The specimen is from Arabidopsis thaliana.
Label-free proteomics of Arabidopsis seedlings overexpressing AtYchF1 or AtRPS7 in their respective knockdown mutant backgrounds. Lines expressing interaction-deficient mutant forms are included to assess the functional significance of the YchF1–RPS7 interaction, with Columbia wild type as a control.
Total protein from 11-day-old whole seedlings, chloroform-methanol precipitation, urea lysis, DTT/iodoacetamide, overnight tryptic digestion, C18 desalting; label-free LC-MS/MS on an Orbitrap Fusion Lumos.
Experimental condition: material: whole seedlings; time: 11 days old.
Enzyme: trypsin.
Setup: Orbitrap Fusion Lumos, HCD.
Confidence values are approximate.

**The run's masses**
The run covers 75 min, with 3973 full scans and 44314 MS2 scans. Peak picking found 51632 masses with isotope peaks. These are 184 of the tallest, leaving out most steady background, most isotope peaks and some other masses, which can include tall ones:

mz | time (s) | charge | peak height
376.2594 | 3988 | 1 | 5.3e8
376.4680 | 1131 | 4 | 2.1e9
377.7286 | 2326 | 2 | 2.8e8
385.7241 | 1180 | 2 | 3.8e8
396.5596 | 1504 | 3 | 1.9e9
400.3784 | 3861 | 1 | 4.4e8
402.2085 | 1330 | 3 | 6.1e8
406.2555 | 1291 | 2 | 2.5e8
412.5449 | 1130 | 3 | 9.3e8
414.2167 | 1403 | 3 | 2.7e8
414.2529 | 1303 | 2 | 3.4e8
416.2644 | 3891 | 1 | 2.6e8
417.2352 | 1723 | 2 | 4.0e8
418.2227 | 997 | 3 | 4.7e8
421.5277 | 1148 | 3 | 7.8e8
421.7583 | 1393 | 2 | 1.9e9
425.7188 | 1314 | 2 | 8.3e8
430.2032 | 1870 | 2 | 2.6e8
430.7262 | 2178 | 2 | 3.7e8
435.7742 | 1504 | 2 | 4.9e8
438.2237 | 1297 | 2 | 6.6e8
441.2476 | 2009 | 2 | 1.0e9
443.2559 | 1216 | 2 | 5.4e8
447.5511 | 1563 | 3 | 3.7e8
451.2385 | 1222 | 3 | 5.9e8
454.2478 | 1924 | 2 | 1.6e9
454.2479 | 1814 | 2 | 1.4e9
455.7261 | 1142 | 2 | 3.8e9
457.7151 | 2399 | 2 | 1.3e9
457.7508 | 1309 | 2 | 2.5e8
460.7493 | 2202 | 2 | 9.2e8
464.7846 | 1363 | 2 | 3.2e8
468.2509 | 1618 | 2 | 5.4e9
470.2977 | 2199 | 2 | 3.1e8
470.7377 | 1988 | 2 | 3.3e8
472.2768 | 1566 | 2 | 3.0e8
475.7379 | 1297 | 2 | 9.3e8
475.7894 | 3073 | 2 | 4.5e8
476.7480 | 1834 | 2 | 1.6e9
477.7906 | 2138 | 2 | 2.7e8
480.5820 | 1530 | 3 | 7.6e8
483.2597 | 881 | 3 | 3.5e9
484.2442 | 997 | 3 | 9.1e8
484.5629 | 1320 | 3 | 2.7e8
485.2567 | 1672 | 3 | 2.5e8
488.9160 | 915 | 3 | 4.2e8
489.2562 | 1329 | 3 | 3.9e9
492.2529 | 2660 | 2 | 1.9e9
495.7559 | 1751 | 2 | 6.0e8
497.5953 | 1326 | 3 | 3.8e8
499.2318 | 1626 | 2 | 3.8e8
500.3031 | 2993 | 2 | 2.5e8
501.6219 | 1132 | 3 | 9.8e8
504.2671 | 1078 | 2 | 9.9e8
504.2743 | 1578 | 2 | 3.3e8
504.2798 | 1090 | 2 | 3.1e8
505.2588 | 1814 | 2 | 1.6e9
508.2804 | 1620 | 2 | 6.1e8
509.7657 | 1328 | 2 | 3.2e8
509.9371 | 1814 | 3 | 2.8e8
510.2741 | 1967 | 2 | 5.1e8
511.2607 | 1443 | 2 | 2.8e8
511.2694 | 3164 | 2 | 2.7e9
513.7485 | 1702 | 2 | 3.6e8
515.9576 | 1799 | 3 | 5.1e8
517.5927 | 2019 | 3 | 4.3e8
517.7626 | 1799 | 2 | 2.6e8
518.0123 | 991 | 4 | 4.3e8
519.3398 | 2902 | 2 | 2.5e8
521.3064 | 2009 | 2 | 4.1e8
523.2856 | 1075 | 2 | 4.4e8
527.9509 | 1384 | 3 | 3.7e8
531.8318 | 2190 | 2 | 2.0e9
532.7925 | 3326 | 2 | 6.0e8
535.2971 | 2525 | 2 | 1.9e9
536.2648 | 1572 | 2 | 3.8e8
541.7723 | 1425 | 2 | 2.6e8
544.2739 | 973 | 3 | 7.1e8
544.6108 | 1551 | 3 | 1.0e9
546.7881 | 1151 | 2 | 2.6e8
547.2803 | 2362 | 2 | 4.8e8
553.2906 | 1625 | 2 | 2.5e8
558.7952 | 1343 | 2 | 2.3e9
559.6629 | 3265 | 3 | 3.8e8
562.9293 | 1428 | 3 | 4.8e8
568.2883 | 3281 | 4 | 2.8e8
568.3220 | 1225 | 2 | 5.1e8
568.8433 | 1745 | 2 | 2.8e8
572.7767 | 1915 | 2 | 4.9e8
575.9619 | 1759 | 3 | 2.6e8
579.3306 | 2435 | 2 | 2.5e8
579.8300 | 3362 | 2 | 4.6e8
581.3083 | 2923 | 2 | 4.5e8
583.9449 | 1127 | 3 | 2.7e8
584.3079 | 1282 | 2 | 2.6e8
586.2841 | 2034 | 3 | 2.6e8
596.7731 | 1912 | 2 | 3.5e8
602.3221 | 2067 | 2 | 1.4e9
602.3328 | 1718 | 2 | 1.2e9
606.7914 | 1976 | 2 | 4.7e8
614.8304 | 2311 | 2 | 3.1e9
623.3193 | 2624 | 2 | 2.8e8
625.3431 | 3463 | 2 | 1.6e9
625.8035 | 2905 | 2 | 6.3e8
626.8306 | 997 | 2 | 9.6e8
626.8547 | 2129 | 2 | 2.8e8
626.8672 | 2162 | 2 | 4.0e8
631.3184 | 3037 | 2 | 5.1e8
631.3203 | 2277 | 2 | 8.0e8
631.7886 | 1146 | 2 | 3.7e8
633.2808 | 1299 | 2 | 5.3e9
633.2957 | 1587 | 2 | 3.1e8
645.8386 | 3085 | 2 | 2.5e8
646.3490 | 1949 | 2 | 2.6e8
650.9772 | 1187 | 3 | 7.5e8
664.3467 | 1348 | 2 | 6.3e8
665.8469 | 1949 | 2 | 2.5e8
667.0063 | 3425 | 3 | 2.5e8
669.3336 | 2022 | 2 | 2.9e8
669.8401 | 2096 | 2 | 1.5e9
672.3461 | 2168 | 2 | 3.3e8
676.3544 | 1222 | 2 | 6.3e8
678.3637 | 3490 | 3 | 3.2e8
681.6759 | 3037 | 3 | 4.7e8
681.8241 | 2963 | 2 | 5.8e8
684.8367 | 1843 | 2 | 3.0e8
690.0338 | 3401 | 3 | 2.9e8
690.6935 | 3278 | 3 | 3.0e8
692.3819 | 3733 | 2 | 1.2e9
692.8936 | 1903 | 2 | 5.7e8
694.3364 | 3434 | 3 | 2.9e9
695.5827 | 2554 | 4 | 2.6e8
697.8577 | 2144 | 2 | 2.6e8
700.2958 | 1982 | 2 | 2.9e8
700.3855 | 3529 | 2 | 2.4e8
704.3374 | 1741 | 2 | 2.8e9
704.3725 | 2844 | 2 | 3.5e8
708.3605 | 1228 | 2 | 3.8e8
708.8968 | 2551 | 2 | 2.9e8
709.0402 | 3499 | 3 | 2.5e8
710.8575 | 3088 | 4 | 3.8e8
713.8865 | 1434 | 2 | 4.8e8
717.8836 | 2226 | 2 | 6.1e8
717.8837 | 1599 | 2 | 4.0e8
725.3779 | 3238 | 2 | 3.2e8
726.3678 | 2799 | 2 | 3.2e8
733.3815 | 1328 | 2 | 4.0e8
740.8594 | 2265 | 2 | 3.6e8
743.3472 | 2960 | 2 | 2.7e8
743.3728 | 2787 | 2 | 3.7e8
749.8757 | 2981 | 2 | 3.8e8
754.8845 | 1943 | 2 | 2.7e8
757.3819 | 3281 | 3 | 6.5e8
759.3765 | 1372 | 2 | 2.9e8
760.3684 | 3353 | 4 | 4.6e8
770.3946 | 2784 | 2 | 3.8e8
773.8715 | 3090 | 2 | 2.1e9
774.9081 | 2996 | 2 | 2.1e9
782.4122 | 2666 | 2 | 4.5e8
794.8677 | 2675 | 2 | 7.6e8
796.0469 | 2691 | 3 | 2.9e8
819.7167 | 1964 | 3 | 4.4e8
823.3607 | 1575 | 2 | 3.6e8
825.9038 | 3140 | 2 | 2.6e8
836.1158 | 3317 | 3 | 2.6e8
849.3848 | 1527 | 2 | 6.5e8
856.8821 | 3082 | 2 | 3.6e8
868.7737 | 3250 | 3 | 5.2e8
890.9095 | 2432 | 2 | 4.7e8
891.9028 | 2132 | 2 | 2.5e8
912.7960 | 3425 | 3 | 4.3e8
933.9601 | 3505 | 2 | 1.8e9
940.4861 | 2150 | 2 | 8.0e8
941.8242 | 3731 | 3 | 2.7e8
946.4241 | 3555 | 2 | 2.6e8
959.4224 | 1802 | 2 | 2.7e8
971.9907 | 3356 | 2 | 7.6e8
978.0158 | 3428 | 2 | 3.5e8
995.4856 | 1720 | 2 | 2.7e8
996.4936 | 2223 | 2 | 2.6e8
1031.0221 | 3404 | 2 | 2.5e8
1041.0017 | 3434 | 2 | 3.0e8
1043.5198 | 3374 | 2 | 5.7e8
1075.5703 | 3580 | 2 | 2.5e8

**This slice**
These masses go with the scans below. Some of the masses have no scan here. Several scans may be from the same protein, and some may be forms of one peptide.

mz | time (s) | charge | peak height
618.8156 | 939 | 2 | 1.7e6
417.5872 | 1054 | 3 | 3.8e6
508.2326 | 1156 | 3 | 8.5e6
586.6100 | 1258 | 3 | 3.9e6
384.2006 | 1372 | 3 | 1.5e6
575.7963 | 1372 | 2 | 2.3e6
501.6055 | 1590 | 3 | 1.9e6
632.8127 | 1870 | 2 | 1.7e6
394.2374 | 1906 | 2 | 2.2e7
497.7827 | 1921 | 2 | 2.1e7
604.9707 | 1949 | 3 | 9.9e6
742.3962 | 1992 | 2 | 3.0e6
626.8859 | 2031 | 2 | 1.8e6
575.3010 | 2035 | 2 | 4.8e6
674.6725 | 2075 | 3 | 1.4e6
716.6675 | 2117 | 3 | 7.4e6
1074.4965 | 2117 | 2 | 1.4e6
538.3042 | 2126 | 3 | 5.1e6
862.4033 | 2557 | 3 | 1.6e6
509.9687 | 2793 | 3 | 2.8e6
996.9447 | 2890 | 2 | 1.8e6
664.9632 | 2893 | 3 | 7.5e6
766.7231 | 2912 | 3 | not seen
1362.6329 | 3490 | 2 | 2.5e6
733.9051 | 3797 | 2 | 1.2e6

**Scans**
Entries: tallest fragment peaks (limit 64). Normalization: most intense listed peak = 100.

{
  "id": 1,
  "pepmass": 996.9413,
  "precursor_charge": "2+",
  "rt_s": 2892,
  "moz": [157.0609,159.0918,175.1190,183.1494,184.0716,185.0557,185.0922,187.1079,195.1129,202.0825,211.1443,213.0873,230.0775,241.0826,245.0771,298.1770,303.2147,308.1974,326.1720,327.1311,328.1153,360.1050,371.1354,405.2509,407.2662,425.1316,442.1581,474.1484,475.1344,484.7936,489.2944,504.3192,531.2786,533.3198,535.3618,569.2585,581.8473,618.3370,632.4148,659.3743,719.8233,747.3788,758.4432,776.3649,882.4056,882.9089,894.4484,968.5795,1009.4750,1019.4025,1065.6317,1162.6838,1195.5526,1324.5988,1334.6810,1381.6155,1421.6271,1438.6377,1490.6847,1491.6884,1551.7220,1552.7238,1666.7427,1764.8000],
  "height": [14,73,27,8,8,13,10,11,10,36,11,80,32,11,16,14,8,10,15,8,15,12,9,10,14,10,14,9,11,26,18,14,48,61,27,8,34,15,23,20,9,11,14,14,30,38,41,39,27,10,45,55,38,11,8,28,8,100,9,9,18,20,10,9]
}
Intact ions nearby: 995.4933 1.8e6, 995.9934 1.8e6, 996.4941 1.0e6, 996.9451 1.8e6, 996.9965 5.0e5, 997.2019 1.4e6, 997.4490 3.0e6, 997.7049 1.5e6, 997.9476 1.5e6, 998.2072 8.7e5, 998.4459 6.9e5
Call: NDPDIGGEWDFEEWKR
Match probability: 0.99
Fragment ions: 159.0918 is W immonium, 175.1190 is y1, 185.0922 is int DP-CO, 202.0825 is a2, 213.0873 is int DP, 230.0775 is b2, 303.2147 is y2, 326.1720 is int PDI, 327.1311 is b3, 328.1153 is int DPD, 425.1316 is b4-NH3, 442.1581 is b4, 489.2944 is y3, 569.2585 is int PDIGGE, 618.3370 is y4, 719.8233 is y11++, 747.3788 is y5, 776.3649 is y12++, 882.4056 is y14++, 882.9089 is y14++ M+1, 894.4484 is y6, 1009.4750 is y7, 1195.5526 is y8, 1324.5988 is y9, 1381.6155 is y10, 1438.6377 is y11, 1551.7220 is y12, 1552.7238 is y12 M+1, 1666.7427 is y13

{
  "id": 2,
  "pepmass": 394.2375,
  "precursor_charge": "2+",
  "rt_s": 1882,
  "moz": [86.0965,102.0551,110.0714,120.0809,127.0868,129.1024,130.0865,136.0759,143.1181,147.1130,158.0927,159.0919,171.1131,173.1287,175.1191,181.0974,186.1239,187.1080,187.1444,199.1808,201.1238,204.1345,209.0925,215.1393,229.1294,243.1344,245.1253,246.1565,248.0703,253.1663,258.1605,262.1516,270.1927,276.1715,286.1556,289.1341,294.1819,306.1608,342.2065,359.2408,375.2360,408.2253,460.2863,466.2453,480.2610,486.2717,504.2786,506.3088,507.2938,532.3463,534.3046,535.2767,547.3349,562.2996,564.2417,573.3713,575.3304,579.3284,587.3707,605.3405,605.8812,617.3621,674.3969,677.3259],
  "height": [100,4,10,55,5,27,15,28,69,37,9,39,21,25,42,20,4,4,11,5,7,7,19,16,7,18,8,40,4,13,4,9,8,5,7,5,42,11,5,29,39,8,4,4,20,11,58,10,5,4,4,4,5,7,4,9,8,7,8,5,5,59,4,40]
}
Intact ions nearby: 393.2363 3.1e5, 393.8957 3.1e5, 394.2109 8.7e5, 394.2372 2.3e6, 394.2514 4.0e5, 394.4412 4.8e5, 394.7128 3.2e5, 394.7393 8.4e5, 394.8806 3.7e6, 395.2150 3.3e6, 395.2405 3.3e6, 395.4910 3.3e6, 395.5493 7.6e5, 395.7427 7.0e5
Call: GLLELSR
Match probability: 0.85
Runners-up: GILESLR (prob. 0.15)
Different peptides fit this precursor.
Fragment ions for the first candidate: 86.0965 is L/I immonium, 102.0551 is E immonium, 143.1181 is a2, 158.0927 is y1-NH3, 171.1131 is b2, 175.1191 is y1, 245.1253 is y2-NH3, 262.1516 is y2, 375.2360 is y3, 486.2717 is y4-H2O, 504.2786 is y4, 617.3621 is y5
Likely co-fragmented peptide: RFVTAVVGFGK, 3+, precursor 394.23. Ions: 147.1130 is y1, 204.1345 is y2, 408.2253 is y4, 507.2938 is y5, 575.3304 is b5, 674.3969 is b6

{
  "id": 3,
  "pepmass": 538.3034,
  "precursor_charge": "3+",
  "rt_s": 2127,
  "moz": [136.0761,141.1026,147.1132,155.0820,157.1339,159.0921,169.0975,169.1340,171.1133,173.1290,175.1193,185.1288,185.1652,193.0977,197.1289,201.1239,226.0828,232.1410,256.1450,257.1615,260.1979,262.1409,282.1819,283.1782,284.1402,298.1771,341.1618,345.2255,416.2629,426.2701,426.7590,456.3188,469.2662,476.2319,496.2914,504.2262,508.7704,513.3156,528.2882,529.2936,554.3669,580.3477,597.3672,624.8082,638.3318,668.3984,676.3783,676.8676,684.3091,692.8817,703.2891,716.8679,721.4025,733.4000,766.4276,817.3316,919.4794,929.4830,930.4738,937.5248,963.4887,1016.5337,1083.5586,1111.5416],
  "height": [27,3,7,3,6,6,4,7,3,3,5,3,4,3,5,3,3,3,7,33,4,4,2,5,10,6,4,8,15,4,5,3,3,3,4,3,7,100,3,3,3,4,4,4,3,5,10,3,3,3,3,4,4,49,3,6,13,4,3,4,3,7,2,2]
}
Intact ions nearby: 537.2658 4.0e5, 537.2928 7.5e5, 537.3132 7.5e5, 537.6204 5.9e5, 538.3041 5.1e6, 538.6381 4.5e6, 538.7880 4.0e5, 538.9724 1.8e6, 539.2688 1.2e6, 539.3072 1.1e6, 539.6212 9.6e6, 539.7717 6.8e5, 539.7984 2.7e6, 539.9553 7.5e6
Call: (+43.01)-KKPVTPWGYPALGR
Match probability: 0.80
Runners-up: K(+43.01)KPVTPWGYPALGR (prob. 0.05)
Too few site-determining ions to place the modification firmly.
Fragment ions for the first candidate: 136.0761 is Y immonium, 141.1026 is int PA-CO, 157.1339 is int AL-CO, 159.0921 is W immonium, 169.0975 is int PA, 169.1340 is int PV-CO, 171.1133 is int LG, 173.1290 is int VT-CO, 175.1193 is y1, 185.1288 is int AL, 197.1289 is int PV, 201.1239 is int VT, 232.1410 is y2, 256.1450 is int PW-CO, 257.1615 is y5++, 282.1819 is int PAL, 283.1782 is b2-NH3, 284.1402 is int PW, 298.1771 is int PVT, 341.1618 is int PWG, 345.2255 is y3, 416.2629 is y4, 426.2701 is int KPVT, 469.2662 is b8++, 496.2914 is y5-NH3, 504.2262 is int PWGY, 508.7704 is y9++, 513.3156 is y5, 580.3477 is b5-NH3, 597.3672 is b5, 638.3318 is int PVTPWG, 676.3783 is y6, 721.4025 is y13++, 733.4000 is y7, 919.4794 is y8, 937.5248 is b8, 1016.5337 is y9, 1083.5586 is b9-NH3

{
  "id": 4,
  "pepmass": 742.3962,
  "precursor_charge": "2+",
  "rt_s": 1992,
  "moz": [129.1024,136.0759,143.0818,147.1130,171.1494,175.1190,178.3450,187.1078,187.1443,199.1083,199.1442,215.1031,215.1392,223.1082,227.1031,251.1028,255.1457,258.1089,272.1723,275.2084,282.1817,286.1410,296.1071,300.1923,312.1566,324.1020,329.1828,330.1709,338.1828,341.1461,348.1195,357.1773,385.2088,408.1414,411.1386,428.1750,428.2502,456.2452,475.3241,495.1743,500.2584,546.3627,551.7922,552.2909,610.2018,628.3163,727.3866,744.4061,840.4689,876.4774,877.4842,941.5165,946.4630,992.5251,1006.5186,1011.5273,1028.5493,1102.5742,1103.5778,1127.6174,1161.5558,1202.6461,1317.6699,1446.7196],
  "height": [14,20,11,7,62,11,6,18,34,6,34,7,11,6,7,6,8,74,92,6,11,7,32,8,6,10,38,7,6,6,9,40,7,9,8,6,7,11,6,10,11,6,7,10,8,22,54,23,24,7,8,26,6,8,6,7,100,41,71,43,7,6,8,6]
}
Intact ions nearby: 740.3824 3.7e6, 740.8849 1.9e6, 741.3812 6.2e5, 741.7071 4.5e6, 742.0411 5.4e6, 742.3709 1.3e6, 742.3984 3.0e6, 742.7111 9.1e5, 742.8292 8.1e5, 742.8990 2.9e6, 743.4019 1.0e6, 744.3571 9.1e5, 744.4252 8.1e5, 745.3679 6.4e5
Call: AADVVSTIVQNNPR
Match probability: 0.99
Fragment ions: 143.0818 is b2, 175.1190 is y1, 187.1078 is int VS, 187.1443 is int TI-CO, 215.1031 is int DV, 215.1392 is int TI, 255.1457 is y2-NH3, 258.1089 is b3, 272.1723 is y2, 286.1410 is int ADV, 329.1828 is a4, 357.1773 is b4, 385.2088 is int ADVV, 428.2502 is a5, 456.2452 is b5, 500.2584 is y4, 628.3163 is y5, 727.3866 is y6, 840.4689 is y7, 941.5165 is y8, 1011.5273 is y9-NH3, 1028.5493 is y9, 1127.6174 is y10
Likely co-fragmented peptide: VVTIDSYEDVPENSEASLKK, 3+, precursor 741.71. Ions: 147.1130 is y1, 199.1442 is b2, 275.2084 is y2, 300.1923 is b3, 475.3241 is y4, 546.3627 is y5, 876.4774 is y8, 1102.5742 is y10

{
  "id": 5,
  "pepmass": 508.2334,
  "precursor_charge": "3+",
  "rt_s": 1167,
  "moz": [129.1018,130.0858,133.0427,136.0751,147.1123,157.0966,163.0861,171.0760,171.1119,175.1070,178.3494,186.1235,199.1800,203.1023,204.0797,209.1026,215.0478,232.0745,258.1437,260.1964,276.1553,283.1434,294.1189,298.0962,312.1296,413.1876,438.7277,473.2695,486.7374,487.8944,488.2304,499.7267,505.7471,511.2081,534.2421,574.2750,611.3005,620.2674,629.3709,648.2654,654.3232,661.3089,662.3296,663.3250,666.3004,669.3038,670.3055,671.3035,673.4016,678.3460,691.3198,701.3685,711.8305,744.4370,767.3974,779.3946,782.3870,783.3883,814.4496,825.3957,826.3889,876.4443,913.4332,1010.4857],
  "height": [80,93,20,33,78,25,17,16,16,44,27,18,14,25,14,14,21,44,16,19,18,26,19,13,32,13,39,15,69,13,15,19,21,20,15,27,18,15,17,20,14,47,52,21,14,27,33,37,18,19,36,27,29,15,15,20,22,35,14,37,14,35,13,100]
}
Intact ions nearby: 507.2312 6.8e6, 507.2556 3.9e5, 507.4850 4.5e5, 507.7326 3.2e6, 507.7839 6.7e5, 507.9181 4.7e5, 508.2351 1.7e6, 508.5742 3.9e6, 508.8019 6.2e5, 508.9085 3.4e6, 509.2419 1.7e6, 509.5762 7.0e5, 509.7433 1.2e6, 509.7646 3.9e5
Call: unknown

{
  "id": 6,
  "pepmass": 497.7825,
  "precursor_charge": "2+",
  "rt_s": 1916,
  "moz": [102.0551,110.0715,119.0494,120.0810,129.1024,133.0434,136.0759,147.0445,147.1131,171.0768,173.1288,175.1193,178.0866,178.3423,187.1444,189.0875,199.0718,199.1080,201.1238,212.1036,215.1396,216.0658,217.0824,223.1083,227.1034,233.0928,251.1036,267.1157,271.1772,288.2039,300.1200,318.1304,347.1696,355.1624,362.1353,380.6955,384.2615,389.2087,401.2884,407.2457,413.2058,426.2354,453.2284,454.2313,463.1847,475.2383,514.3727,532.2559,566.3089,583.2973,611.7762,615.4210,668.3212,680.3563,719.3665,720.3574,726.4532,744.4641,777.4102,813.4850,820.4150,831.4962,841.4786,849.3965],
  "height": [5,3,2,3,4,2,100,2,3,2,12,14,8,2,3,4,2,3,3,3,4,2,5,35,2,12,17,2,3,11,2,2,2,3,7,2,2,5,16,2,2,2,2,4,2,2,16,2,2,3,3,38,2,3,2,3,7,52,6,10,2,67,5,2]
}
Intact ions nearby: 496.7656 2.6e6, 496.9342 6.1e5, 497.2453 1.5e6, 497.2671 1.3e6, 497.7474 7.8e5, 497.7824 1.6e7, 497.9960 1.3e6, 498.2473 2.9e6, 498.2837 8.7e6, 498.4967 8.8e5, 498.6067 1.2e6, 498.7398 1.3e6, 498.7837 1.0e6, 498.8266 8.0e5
Call: YSETLILR
Match probability: 0.99
Fragment ions: 102.0551 is E immonium, 136.0759 is Y immonium, 175.1193 is y1, 187.1444 is int TL-CO, 189.0875 is int SE-CO, 199.0718 is int SE-H2O, 215.1396 is int TL, 217.0824 is int SE, 223.1083 is a2, 233.0928 is b2-H2O, 251.1036 is b2, 271.1772 is y2-NH3, 288.2039 is y2, 300.1200 is int SET-H2O, 318.1304 is int SET, 362.1353 is b3-H2O, 384.2615 is y3-NH3, 401.2884 is y3, 407.2457 is y7-H2O++, 463.1847 is b4-H2O, 514.3727 is y4, 615.4210 is y5, 726.4532 is y6-H2O, 744.4641 is y6, 813.4850 is y7-H2O, 831.4962 is y7

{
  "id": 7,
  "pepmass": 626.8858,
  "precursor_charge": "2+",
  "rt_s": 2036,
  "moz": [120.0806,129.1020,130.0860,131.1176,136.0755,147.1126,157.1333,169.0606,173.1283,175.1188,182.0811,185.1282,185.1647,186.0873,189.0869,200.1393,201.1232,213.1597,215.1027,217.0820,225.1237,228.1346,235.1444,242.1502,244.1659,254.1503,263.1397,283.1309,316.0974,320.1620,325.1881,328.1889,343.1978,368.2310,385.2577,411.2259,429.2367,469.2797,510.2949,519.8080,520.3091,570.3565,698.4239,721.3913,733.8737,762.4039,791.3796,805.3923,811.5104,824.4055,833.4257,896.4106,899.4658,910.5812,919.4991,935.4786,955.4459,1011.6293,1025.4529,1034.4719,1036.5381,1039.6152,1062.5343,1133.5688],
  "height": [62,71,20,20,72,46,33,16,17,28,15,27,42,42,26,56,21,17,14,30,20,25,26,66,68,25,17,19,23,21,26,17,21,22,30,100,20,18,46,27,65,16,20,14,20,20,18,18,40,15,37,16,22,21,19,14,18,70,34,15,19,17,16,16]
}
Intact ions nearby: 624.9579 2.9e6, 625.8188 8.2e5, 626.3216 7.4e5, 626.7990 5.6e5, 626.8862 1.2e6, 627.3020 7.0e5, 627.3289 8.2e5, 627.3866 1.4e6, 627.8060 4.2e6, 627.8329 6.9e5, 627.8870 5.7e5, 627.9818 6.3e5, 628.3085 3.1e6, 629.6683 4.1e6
Call: IQTVIQAGVVPK
Match probability: 0.99
Fragment ions: 129.1020 is y1-H2O, 130.0860 is y1-NH3, 147.1126 is y1, 225.1237 is b2-NH3, 228.1346 is int AGV, 242.1502 is b2, 244.1659 is y2, 325.1881 is b3-H2O, 343.1978 is b3, 570.3565 is y6, 698.4239 is y7, 811.5104 is y8, 910.5812 is y9, 1011.6293 is y10

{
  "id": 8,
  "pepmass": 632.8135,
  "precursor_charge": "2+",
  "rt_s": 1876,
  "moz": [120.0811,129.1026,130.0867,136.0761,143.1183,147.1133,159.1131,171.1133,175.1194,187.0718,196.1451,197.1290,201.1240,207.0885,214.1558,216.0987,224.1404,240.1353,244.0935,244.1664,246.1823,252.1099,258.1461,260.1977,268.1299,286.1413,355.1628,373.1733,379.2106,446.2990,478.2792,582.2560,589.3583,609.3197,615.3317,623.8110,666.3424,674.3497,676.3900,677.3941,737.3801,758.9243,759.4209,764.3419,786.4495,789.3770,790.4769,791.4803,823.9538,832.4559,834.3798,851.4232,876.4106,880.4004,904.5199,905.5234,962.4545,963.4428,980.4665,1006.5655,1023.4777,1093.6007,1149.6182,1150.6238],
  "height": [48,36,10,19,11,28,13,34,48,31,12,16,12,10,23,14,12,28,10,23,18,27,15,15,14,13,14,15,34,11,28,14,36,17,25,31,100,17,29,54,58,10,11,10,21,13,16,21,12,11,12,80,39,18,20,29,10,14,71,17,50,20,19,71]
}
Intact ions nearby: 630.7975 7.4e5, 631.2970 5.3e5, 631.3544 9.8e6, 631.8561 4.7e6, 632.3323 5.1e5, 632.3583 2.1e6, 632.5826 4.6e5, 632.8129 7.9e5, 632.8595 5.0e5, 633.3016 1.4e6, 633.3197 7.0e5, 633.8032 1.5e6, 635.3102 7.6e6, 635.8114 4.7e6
Call: QLFSDEQLER
Match probability: 0.99
Fragment ions: 120.0811 is F immonium, 175.1194 is y1, 214.1558 is a2, 224.1404 is b2-H2O, 623.8110 is prec-H2O++, 674.3497 is y5, 789.3770 is y6, 876.4106 is y7, 1023.4777 is y8

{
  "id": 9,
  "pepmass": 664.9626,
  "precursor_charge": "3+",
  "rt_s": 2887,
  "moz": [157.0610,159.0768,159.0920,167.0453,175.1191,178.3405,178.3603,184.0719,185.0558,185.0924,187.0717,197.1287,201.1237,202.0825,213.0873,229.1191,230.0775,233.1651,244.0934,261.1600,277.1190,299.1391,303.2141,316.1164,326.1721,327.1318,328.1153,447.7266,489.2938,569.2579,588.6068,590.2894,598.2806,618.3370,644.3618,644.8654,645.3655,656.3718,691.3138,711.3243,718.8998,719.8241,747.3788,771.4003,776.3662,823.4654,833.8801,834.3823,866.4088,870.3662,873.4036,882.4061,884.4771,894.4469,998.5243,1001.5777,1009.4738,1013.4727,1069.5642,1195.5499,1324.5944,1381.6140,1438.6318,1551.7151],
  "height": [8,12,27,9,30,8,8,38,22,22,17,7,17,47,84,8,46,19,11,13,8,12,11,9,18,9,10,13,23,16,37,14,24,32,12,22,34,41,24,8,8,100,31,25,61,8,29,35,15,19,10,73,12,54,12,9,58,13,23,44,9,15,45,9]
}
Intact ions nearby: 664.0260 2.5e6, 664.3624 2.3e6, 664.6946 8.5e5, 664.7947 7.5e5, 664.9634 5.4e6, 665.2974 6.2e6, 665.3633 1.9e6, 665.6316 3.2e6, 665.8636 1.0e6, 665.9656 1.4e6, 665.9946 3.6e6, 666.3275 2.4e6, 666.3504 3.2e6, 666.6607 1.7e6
Same neutral mass as scan 1, at another charge and at about the same time. Recurring here: that scan's y8, y9, y10, y11, y11++, y12, y12++ and y14++.
Call: NDPDIGGEWDFEEWKR
Match probability: 0.99
Fragment ions: 159.0920 is W immonium, 175.1191 is y1, 185.0924 is int DP-CO, 201.1237 is int DI-CO, 202.0825 is a2, 213.0873 is int DP, 229.1191 is int DI, 230.0775 is b2, 244.0934 is int GGE, 277.1190 is int FE, 303.2141 is y2, 326.1721 is int PDI, 327.1318 is b3, 328.1153 is int DPD, 447.7266 is y6++, 489.2938 is y3, 569.2579 is int PDIGGE, 588.6068 is y14+++, 598.2806 is y8++, 618.3370 is y4, 691.3138 is y10++, 719.8241 is y11++, 747.3788 is y5, 776.3662 is y12++, 833.8801 is y13++, 834.3823 is y13++ M+1, 873.4036 is y14-H2O++, 882.4061 is y14++, 894.4469 is y6, 1009.4738 is y7, 1195.5499 is y8, 1324.5944 is y9, 1381.6140 is y10, 1438.6318 is y11, 1551.7151 is y12
Likely co-fragmented peptide: DAEFFEWQEK, 2+, precursor 664.79. Ions: 187.0717 is b2, 316.1164 is b3, 590.2894 is y4, 866.4088 is y6, 1013.4727 is y7

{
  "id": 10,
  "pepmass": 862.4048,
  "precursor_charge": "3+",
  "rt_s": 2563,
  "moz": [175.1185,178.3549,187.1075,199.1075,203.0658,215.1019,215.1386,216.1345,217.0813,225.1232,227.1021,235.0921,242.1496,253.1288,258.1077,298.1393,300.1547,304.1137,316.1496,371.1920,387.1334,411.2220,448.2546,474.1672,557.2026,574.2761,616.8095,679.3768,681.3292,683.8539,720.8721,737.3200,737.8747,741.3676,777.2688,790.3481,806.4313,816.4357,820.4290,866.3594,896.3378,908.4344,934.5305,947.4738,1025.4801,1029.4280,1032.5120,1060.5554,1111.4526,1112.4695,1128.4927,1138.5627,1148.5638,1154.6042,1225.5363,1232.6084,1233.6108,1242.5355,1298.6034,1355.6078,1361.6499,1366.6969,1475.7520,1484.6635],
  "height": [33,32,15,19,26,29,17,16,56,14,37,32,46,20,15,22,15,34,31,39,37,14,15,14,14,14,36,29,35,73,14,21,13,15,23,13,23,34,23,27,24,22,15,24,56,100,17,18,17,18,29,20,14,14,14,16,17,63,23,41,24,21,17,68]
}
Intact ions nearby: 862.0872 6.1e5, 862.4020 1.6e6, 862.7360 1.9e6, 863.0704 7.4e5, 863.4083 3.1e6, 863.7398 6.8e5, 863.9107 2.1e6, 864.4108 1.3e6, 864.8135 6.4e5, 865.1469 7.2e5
Call: VDTLLHHMLGDELSKPEC(+57.02)STSDT
Match probability: 0.99
Fragment ions: 187.1075 is a2, 215.1019 is b2, 217.0813 is y2-H2O, 235.0921 is y2, 298.1393 is b3-H2O, 304.1137 is y3-H2O, 316.1496 is b3, 387.1334 is int PEC(+57.02), 411.2220 is b4-H2O, 474.1672 is int PEC(+57.02)S, 616.8095 is b11++, 679.3768 is b6, 681.3292 is b12++, 737.8747 is b13++, 816.4357 is b7, 896.3378 is y8, 947.4738 is b8, 1060.5554 is b9, 1111.4526 is y10, 1232.6084 is b11, 1233.6108 is b11 M+1, 1361.6499 is b12

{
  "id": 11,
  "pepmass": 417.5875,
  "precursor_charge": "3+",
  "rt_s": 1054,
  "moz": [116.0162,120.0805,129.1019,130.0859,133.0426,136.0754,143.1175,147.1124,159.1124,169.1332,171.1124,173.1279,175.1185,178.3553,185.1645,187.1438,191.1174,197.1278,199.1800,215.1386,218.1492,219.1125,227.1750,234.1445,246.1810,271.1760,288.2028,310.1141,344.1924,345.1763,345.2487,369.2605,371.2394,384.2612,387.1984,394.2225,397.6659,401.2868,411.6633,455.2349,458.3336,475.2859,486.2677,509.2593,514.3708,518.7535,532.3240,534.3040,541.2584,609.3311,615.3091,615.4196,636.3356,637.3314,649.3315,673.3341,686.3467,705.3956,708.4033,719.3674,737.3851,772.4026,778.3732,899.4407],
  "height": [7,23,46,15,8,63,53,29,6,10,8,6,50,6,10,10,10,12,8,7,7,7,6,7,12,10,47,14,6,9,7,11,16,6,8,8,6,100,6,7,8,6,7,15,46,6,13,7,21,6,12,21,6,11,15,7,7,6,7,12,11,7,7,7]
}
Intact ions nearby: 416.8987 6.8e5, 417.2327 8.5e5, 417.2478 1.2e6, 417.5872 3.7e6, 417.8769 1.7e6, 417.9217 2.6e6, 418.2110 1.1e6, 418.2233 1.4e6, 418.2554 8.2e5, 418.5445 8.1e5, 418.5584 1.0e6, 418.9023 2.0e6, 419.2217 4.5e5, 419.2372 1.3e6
Relative to scan 6, this peptide measures about 256.19 Da heavier. Recurring here: scan 6's y1, y2, y3, y4 and y5.
Call: KKYSETLILR
Match probability: 0.99
Fragment ions: 129.1019 is b2++, 136.0754 is Y immonium, 175.1185 is y1, 187.1438 is int TL-CO, 197.1278 is int TL-H2O, 199.1800 is int LI-CO, 215.1386 is int TL, 227.1750 is int LI, 271.1760 is y2-NH3, 288.2028 is y2, 384.2612 is y3-NH3, 401.2868 is y3, 514.3708 is y4, 615.4196 is y5, 636.3356 is b5, 719.3674 is b6-H2O, 737.3851 is b6
Likely co-fragmented peptide: RLTYDEIQSK, 3+, precursor 418.22. Ions: 147.1124 is y1, 234.1445 is y2, 371.2394 is b3, 475.2859 is y4, 534.3040 is b4, 649.3315 is b5, 778.3732 is b6

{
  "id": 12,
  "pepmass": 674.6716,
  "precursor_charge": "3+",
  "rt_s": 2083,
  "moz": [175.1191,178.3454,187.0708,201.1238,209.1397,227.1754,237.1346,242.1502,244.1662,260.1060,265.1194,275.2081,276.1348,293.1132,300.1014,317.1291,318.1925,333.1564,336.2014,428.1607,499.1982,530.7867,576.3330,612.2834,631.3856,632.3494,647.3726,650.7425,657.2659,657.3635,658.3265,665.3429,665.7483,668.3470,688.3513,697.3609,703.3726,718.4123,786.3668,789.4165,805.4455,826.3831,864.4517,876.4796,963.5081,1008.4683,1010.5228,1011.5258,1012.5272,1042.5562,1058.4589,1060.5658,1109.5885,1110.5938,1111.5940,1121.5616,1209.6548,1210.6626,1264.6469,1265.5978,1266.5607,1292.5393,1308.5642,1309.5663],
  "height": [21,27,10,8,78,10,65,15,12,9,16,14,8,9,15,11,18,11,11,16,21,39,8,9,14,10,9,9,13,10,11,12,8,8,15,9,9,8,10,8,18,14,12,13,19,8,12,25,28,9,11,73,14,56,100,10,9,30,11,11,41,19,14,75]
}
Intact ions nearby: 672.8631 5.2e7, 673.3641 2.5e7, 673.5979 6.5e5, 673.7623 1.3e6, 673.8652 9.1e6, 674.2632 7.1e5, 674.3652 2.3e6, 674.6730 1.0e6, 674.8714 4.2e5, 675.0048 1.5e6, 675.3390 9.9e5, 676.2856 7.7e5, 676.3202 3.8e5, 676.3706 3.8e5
Call: EGMQALQGFPSASAASVDKK
Match probability: 0.99
Fragment ions: 187.0708 is b2, 275.2081 is y2, 300.1014 is b3-H2O, 317.1291 is int GMQ, 333.1564 is int QGF, 428.1607 is b4-H2O, 499.1982 is b5-H2O, 530.7867 is y11++, 576.3330 is y5, 612.2834 is b6-H2O, 647.3726 is y6, 688.3513 is y14-NH3++, 718.4123 is y7, 805.4455 is y8, 876.4796 is y9, 963.5081 is y10, 1042.5562 is y11-H2O, 1060.5658 is y11, 1264.6469 is y13

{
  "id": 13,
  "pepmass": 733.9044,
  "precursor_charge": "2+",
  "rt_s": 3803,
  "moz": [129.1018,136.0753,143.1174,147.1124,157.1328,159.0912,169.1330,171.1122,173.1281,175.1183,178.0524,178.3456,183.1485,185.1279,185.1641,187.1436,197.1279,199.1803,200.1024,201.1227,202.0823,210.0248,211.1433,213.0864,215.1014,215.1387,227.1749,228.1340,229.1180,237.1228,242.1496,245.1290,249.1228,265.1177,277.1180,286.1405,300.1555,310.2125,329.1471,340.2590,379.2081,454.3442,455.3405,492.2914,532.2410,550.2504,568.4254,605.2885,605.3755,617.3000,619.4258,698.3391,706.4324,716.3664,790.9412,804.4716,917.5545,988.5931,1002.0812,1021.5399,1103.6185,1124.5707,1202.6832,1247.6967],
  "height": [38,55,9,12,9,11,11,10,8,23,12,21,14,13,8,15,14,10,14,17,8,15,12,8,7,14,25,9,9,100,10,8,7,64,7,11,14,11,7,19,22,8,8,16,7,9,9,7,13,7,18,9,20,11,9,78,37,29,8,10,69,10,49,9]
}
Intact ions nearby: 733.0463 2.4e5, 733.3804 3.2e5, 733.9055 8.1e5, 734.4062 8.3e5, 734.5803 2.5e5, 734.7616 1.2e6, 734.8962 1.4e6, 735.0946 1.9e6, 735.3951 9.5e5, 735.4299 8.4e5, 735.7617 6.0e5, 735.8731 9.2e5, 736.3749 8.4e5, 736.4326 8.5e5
Call: TYVDALAQILGFR
Match probability: 0.99
Fragment ions: 136.0753 is Y immonium, 143.1174 is int LG-CO, 157.1328 is int AL-CO, 171.1122 is int LG, 175.1183 is y1, 185.1279 is int AL, 199.1803 is int IL-CO, 200.1024 is int AQ, 215.1014 is int VD, 227.1749 is int IL, 237.1228 is a2, 242.1496 is int QI, 265.1177 is b2, 286.1405 is int VDA, 300.1555 is int DAL, 379.2081 is y3, 492.2914 is y4, 532.2410 is b5-H2O, 550.2504 is b5, 605.3755 is y5, 716.3664 is b7-H2O, 804.4716 is y7, 917.5545 is y8, 988.5931 is y9, 1103.6185 is y10, 1202.6832 is y11

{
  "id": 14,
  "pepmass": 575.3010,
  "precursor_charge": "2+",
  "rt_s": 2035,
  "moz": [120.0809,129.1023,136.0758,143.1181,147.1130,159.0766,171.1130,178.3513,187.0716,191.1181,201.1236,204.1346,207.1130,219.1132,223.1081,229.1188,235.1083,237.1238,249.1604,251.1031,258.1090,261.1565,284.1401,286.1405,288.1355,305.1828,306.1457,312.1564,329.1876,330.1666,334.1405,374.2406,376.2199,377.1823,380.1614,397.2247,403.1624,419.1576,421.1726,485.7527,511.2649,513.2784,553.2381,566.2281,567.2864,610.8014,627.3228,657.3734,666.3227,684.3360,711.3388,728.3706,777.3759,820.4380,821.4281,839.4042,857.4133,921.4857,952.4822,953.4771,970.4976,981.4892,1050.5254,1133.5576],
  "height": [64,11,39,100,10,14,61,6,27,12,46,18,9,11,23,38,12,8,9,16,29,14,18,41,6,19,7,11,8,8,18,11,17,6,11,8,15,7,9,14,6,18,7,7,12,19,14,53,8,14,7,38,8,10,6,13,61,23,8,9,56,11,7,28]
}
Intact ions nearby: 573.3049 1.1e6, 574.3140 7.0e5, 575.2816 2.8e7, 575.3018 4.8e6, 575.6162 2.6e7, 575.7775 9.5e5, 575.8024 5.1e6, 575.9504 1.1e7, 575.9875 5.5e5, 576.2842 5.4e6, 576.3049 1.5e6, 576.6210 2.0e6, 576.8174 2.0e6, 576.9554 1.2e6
Call: VETYPWINK
Match probability: 0.99
Fragment ions: 129.1023 is y1-H2O, 136.0758 is Y immonium, 147.1130 is y1, 201.1236 is a2, 229.1188 is b2, 261.1565 is y2, 312.1564 is b3-H2O, 329.1876 is y5++, 330.1666 is b3, 374.2406 is y3, 397.2247 is int PWI, 511.2649 is int PWIN, 657.3734 is y5, 820.4380 is y6, 921.4857 is y7, 1050.5254 is y8
Likely co-fragmented peptide: VADAFSYLETNHATGK, 3+, precursor 575.28. Ions: 171.1130 is b2, 204.1346 is y2, 286.1405 is b3, 305.1828 is y3, 376.2199 is y4, 513.2784 is y5, 627.3228 is y6, 728.3706 is y7, 857.4133 is y8, 970.4976 is y9, 1133.5576 is y10

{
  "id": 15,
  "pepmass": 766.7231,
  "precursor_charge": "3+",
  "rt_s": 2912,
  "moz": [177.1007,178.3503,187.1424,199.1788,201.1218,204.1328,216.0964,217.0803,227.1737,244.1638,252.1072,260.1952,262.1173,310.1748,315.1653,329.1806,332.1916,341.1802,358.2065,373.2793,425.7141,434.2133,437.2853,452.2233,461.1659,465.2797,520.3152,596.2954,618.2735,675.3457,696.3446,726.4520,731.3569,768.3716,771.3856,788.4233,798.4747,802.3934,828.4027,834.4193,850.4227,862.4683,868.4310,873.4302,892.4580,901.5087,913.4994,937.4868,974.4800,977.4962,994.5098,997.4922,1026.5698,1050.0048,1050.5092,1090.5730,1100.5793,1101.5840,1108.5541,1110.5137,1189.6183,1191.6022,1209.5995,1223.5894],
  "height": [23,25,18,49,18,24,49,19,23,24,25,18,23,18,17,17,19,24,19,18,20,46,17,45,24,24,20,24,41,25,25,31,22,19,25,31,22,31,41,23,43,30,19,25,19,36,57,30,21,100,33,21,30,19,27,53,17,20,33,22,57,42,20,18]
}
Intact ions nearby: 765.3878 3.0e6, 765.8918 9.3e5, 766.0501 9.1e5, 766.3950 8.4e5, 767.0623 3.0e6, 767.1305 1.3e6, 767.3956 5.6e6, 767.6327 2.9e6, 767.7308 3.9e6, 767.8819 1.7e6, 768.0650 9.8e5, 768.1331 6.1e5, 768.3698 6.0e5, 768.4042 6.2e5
Call: none found
Seems to contain ions of: IITHPNFNGNTLDNDIM(+15.99)LIK, 3+, precursor 767.06. Ions: 227.1737 is b2, 260.1952 is y2, 373.2793 is y3, 465.2797 is b4, 520.3152 is y4, 862.4683 is y7, 937.4868 is b8, 977.4962 is y8, 994.5098 is b9, 1108.5541 is b10, 1209.5995 is b11

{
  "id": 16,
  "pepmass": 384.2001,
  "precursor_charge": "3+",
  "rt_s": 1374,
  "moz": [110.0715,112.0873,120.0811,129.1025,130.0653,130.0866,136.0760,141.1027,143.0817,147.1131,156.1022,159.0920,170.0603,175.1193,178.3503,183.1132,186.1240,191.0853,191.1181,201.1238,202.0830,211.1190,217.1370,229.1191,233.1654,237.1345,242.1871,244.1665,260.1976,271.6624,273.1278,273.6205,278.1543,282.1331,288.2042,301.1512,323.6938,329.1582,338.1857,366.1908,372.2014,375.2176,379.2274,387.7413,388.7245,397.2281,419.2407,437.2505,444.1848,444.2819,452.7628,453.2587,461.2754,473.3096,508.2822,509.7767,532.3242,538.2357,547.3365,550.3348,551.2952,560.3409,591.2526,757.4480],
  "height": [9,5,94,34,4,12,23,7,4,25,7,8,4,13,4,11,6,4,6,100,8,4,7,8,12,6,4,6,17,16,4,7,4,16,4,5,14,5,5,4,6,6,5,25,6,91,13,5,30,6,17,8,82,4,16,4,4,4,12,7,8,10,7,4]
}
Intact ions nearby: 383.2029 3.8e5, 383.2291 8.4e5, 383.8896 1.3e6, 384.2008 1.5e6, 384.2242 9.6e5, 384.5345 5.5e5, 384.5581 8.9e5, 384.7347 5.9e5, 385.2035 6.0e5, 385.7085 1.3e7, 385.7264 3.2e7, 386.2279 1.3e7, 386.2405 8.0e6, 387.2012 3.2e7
Call: GRDDFSNVLK
Match probability: 0.99
Fragment ions: 112.0873 is R-NH3 immonium, 120.0811 is F immonium, 129.1025 is y1-H2O, 130.0866 is y1-NH3, 147.1131 is y1, 242.1871 is y2-H2O, 260.1976 is y2, 301.1512 is int SNV, 329.1582 is b3, 444.1848 is b4, 473.3096 is y4, 560.3409 is y5, 591.2526 is b5

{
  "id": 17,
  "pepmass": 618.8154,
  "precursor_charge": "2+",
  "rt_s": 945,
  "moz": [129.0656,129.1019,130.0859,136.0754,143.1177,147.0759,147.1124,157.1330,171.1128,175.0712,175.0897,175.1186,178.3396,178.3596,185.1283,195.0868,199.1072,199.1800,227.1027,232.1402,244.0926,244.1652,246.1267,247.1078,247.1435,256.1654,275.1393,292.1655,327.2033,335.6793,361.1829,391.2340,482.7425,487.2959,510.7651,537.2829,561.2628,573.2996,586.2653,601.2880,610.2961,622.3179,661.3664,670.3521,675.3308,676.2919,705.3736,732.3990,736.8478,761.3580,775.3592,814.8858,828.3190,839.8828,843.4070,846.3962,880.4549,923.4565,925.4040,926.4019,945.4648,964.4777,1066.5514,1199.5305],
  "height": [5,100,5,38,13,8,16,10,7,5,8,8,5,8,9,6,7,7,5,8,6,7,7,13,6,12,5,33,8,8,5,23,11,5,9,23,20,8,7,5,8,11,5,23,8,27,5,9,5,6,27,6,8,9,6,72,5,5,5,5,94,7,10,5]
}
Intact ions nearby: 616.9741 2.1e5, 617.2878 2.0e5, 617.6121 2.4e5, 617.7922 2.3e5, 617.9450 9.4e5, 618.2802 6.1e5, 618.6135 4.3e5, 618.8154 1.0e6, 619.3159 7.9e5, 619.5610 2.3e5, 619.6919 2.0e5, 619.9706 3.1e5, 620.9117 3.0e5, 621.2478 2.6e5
Call: YKVAVDAEEGR
Match probability: 0.99
Fragment ions: 136.0754 is Y immonium, 143.1177 is int VA-CO, 171.1128 is int VA, 175.1186 is y1, 232.1402 is y2, 275.1393 is b2-NH3, 292.1655 is b2, 361.1829 is y3, 391.2340 is b3, 537.2829 is y10++, 561.2628 is y5, 610.2961 is prec-NH3++, 676.2919 is y6, 775.3592 is y7, 846.3962 is y8, 945.4648 is y9

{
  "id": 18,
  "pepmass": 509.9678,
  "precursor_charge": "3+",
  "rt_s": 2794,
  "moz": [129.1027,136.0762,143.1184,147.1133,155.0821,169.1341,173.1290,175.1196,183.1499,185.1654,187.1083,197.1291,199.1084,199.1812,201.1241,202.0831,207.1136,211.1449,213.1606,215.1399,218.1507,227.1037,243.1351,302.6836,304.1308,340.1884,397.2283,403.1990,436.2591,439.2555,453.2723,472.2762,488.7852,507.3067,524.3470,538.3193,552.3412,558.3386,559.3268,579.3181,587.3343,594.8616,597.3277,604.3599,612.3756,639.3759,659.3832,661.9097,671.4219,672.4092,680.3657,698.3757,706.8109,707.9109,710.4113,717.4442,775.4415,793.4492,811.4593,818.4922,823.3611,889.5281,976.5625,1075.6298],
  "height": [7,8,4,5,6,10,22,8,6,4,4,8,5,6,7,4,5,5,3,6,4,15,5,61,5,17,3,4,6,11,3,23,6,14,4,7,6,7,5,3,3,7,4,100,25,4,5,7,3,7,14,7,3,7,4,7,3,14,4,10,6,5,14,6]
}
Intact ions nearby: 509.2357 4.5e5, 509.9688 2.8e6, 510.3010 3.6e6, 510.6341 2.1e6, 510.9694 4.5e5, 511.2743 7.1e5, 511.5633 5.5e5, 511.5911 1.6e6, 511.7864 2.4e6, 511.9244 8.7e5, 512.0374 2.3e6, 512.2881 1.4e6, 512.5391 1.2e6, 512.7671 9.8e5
Call: IPEIVSATLPGFKR
Match probability: 0.99
Fragment ions: 155.0821 is int PG, 175.1196 is y1, 183.1499 is a2, 185.1654 is int IV-CO, 187.1083 is int VS, 197.1291 is int TL-H2O, 199.1084 is int PE-CO, 211.1449 is b2, 213.1606 is int IV, 215.1399 is int TL, 227.1037 is int PE, 243.1351 is int EI, 302.6836 is y5++, 340.1884 is b3, 436.2591 is y8-H2O++, 439.2555 is int PEIV, 453.2723 is b4, 472.2762 is y13+++, 488.7852 is y9++, 507.3067 is y4, 524.3470 is a5, 538.3193 is y10++, 552.3412 is b5, 587.3343 is y5-NH3, 594.8616 is y11++, 597.3277 is int PEIVSA, 604.3599 is y5, 639.3759 is b6, 659.3832 is y12++, 707.9109 is y13++, 710.4113 is b7, 717.4442 is y6, 793.4492 is b8-H2O, 811.4593 is b8, 818.4922 is y7, 889.5281 is y8, 976.5625 is y9, 1075.6298 is y10

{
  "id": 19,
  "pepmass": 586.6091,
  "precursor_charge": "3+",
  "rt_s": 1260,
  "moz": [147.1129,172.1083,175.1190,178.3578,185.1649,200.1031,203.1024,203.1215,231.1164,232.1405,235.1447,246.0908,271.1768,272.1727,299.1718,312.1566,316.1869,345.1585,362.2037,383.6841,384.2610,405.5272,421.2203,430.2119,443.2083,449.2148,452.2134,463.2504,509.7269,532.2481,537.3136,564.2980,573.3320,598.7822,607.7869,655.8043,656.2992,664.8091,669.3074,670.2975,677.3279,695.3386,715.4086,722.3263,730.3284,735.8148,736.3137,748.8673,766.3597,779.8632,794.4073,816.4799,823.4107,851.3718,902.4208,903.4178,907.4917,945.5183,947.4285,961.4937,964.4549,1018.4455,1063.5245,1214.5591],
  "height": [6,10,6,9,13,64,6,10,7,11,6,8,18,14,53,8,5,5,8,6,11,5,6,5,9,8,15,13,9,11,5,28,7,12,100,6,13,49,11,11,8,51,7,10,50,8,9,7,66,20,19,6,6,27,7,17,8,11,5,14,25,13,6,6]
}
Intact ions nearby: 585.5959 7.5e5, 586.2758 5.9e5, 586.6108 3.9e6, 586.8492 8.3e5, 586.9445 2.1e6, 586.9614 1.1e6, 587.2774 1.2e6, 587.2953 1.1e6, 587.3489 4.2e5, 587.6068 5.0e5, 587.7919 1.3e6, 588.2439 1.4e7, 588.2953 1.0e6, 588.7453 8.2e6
Call: (+43.01)-GVVMNPVDHPHGGGEGR
Match probability: 0.80
Runners-up: none of these (prob. 0.20)
Fragment ions: 172.1083 is a2, 175.1190 is y1, 200.1031 is b2, 203.1215 is int VM-CO, 231.1164 is int VM, 232.1405 is y2, 246.0908 is int MN, 271.1768 is a3, 299.1718 is b3, 312.1566 is int PVD, 345.1585 is int VMN, 383.6841 is y8++, 430.2119 is b4, 443.2083 is y9-H2O++, 449.2148 is int PVDH, 452.2134 is y9++, 509.7269 is y10++, 532.2481 is y6, 598.7822 is y12-H2O++, 607.7869 is y12++, 655.8043 is y13-H2O++, 656.2992 is y13-NH3++, 664.8091 is y13++, 669.3074 is y7, 730.3284 is y14++, 766.3597 is y8, 779.8632 is y15++, 903.4178 is y9, 1018.4455 is y10, 1214.5591 is y12

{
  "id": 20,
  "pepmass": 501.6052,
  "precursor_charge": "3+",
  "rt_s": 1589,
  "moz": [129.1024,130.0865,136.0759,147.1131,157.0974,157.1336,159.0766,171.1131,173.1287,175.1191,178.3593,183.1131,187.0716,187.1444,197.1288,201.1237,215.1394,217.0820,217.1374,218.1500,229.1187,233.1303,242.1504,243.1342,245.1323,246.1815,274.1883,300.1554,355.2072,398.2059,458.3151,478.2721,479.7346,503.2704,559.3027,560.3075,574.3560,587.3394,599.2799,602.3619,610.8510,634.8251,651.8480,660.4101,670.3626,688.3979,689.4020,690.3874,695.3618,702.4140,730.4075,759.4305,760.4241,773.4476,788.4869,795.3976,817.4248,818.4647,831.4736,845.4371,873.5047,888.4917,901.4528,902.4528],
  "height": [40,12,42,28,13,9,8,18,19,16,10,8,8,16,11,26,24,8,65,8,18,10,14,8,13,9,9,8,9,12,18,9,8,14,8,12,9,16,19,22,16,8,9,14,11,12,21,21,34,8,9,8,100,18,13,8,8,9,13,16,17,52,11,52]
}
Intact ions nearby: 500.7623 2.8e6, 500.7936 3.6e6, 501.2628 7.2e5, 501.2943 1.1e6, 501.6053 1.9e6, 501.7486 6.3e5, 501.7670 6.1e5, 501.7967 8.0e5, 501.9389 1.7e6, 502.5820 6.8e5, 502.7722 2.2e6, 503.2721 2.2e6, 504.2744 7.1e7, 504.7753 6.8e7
Call: LSEAFHKPLDFAK
Match probability: 0.99
Fragment ions: 129.1024 is y1-H2O, 130.0865 is y1-NH3, 147.1131 is y1, 173.1287 is a2, 183.1131 is y3++, 201.1237 is b2, 218.1500 is y2, 478.2721 is y8++, 634.8251 is b11-NH3++, 651.8480 is y11++, 690.3874 is y6, 695.3618 is y12++

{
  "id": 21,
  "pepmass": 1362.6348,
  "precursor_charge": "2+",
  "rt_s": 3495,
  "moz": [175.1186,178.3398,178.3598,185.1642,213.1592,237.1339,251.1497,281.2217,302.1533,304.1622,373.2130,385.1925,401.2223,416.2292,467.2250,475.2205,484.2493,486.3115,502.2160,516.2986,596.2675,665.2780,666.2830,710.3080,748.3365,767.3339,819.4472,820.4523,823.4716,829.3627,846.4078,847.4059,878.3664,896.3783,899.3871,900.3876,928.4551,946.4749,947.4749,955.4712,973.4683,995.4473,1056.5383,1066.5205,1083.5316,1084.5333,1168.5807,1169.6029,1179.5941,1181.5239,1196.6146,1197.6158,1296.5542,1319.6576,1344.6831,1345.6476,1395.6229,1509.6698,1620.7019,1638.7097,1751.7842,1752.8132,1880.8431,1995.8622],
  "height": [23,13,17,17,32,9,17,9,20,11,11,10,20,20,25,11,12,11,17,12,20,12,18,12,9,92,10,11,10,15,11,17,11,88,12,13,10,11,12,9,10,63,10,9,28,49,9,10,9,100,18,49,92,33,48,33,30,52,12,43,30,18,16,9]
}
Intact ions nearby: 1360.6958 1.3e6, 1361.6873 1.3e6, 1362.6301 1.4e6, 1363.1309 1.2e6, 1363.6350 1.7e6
Call: VLMGLTNDELENVDWVEGNEYER
Match probability: 0.99
Fragment ions: 175.1186 is y1, 185.1642 is a2, 213.1592 is b2, 302.1533 is int LMG, 304.1622 is y2, 401.2223 is b4, 467.2250 is y3, 596.2675 is y4, 710.3080 is y5, 767.3339 is y6, 878.3664 is y7-H2O, 896.3783 is y7, 973.4683 is b9, 995.4473 is y8, 1181.5239 is y9, 1296.5542 is y10, 1395.6229 is y11, 1509.6698 is y12, 1620.7019 is y13-H2O, 1638.7097 is y13, 1751.7842 is y14, 1880.8431 is y15, 1995.8622 is y16

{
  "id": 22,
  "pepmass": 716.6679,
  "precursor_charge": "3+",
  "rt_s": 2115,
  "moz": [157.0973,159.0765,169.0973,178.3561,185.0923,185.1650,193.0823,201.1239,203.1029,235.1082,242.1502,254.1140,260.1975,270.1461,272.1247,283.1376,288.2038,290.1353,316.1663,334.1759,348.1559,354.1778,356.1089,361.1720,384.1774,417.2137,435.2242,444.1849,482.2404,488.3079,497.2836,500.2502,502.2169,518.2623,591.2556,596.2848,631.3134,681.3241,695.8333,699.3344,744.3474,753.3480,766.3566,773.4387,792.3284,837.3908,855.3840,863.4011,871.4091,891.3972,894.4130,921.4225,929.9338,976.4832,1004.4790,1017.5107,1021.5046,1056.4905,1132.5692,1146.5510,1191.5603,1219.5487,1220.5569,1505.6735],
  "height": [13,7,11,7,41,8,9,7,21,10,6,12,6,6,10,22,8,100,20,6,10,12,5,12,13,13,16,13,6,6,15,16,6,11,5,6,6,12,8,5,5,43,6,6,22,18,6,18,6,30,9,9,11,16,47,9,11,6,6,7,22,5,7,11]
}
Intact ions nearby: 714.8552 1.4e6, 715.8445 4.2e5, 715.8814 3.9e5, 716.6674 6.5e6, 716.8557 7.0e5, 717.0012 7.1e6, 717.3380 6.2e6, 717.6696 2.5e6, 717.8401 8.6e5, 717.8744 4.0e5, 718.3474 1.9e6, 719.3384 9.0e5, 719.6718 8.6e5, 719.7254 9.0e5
Call: GRDDFSNVLKEEDPANAPSS
Match probability: 0.99
Fragment ions: 157.0973 is int PS-CO, 169.0973 is int PA, 185.0923 is int PS, 193.0823 is y2, 235.1082 is int FS, 272.1247 is y3-H2O, 290.1353 is y3, 354.1778 is int PANA, 361.1720 is y4, 444.1849 is b4, 502.2169 is int KEED, 591.2556 is b5, 631.3134 is b11++, 695.8333 is b12++, 744.3474 is b13-H2O++, 753.3480 is b13++, 792.3284 is b7, 837.3908 is b15++, 863.4011 is a8, 891.3972 is b8, 894.4130 is b16++, 921.4225 is b17-NH3++, 929.9338 is b17++, 976.4832 is a9, 1004.4790 is b9, 1132.5692 is b10

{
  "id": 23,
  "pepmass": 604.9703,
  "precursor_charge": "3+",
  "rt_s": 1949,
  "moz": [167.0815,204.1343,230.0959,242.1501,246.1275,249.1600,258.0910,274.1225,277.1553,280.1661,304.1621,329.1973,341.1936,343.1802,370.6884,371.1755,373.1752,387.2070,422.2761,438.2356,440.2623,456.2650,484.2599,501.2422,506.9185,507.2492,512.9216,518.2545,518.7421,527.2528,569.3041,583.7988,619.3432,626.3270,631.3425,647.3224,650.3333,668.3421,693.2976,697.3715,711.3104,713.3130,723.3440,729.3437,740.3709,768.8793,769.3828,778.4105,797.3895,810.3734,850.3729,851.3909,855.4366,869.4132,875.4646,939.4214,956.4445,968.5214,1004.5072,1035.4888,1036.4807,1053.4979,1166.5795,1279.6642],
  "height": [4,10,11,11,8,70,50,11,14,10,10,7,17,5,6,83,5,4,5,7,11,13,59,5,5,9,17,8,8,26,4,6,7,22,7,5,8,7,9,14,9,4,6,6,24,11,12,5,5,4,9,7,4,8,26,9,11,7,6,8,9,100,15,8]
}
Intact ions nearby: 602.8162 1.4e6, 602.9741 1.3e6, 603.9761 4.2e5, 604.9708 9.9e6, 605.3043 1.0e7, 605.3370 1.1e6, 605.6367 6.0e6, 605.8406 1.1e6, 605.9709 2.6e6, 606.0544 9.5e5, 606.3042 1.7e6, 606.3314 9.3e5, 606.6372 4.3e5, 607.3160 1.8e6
Call: LYPC(+57.02)IIPSENGEVHGK
Match probability: 0.99
Fragment ions: 204.1343 is y2, 230.0959 is int PC(+57.02)-CO, 246.1275 is int C(+57.02)I-CO, 249.1600 is a2, 258.0910 is int PC(+57.02), 274.1225 is int C(+57.02)I, 277.1553 is b2, 341.1936 is y3, 370.6884 is y7++, 371.1755 is int PC(+57.02)I, 387.2070 is int C(+57.02)II, 440.2623 is y4, 484.2599 is int PC(+57.02)II, 512.9216 is y14+++, 518.7421 is y10-NH3++, 527.2528 is y10++, 569.3041 is y5, 583.7988 is y11++, 626.3270 is y6, 647.3224 is b5, 668.3421 is int PC(+57.02)IIPS, 723.3440 is y7-NH3, 740.3709 is y7, 768.8793 is y14++, 769.3828 is y14++ M+1, 869.4132 is y8, 939.4214 is y9-NH3, 956.4445 is y9, 1035.4888 is y10-H2O, 1036.4807 is y10-NH3, 1053.4979 is y10, 1166.5795 is y11, 1279.6642 is y12

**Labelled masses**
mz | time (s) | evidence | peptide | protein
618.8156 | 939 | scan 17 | YKVAVDAEEGR | IMPA1 (or a close relative)
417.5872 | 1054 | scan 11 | KKYSETLILR | rpl2-A
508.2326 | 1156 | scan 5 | unlabelled | -
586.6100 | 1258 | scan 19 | (+43.01)-GVVMNPVDHPHGGGEGR (uncertain) | rpl2-A, if the peptide is right
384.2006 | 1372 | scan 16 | GRDDFSNVLK | AIG2LB
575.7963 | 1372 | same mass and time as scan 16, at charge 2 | GRDDFSNVLK | AIG2LB
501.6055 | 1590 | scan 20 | LSEAFHKPLDFAK | TIM44-2
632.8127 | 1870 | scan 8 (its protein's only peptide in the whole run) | QLFSDEQLER | XK1 (rests on one peptide)
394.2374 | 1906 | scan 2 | GLLELSR | F3L24.22
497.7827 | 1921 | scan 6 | YSETLILR | rpl2-A
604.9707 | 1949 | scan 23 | LYPC(+57.02)IIPSENGEVHGK | AIG2LB
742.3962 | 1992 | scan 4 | AADVVSTIVQNNPR | F3L24.22
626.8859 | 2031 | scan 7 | IQTVIQAGVVPK | IMPA1
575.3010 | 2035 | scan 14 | VETYPWINK | AIG2LB
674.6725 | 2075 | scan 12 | EGMQALQGFPSASAASVDKK | IMPA1
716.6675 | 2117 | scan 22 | GRDDFSNVLKEEDPANAPSS | AIG2LB
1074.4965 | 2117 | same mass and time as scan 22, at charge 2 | GRDDFSNVLKEEDPANAPSS | AIG2LB
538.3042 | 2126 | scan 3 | (+43.01)-KKPVTPWGYPALGR (site uncertain) | rpl2-A
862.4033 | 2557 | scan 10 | VDTLLHHMLGDELSKPEC(+57.02)STSDT | TPC1
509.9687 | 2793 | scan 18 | IPEIVSATLPGFKR | AIG2LB
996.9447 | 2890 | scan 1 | NDPDIGGEWDFEEWKR | AIG2LB
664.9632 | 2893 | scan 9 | NDPDIGGEWDFEEWKR | AIG2LB
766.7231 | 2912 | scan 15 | unlabelled | -
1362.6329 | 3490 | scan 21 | VLMGLTNDELENVDWVEGNEYER | AIG2LB
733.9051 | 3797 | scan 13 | TYVDALAQILGFR | hypothetical protein (A0A7G2DZ50)

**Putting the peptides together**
- Scans 1, 9, 14, 16, 18, 21, 22 and 23: 7 peptides of AIG2-like protein B (AIG2LB, Q9FIX1). These scans cover residues 31-44, 51-89, 105-129 and 153-172 of its 172 residues.
- Scans 2 and 4: 2 peptides of F3L24.22 protein (F3L24.22, Q9SR28). These scans cover residues 143-156 and 273-279 of its 387 residues.
- Scans 3, 6 and 11: 3 peptides of Large ribosomal subunit protein uL2cz/uL2cy (rpl2-A, P56791). These scans cover residues 242-255 and 261-270 of its 274 residues. Scan 19 may belong here too.
- Scans 7, 12 and 17: 3 peptides of Importin subunit alpha-1 (IMPA1, Q96321). These scans cover residues 16-26, 51-70 and 277-288 of its 532 residues. 1 of the peptides could also come from a close relative.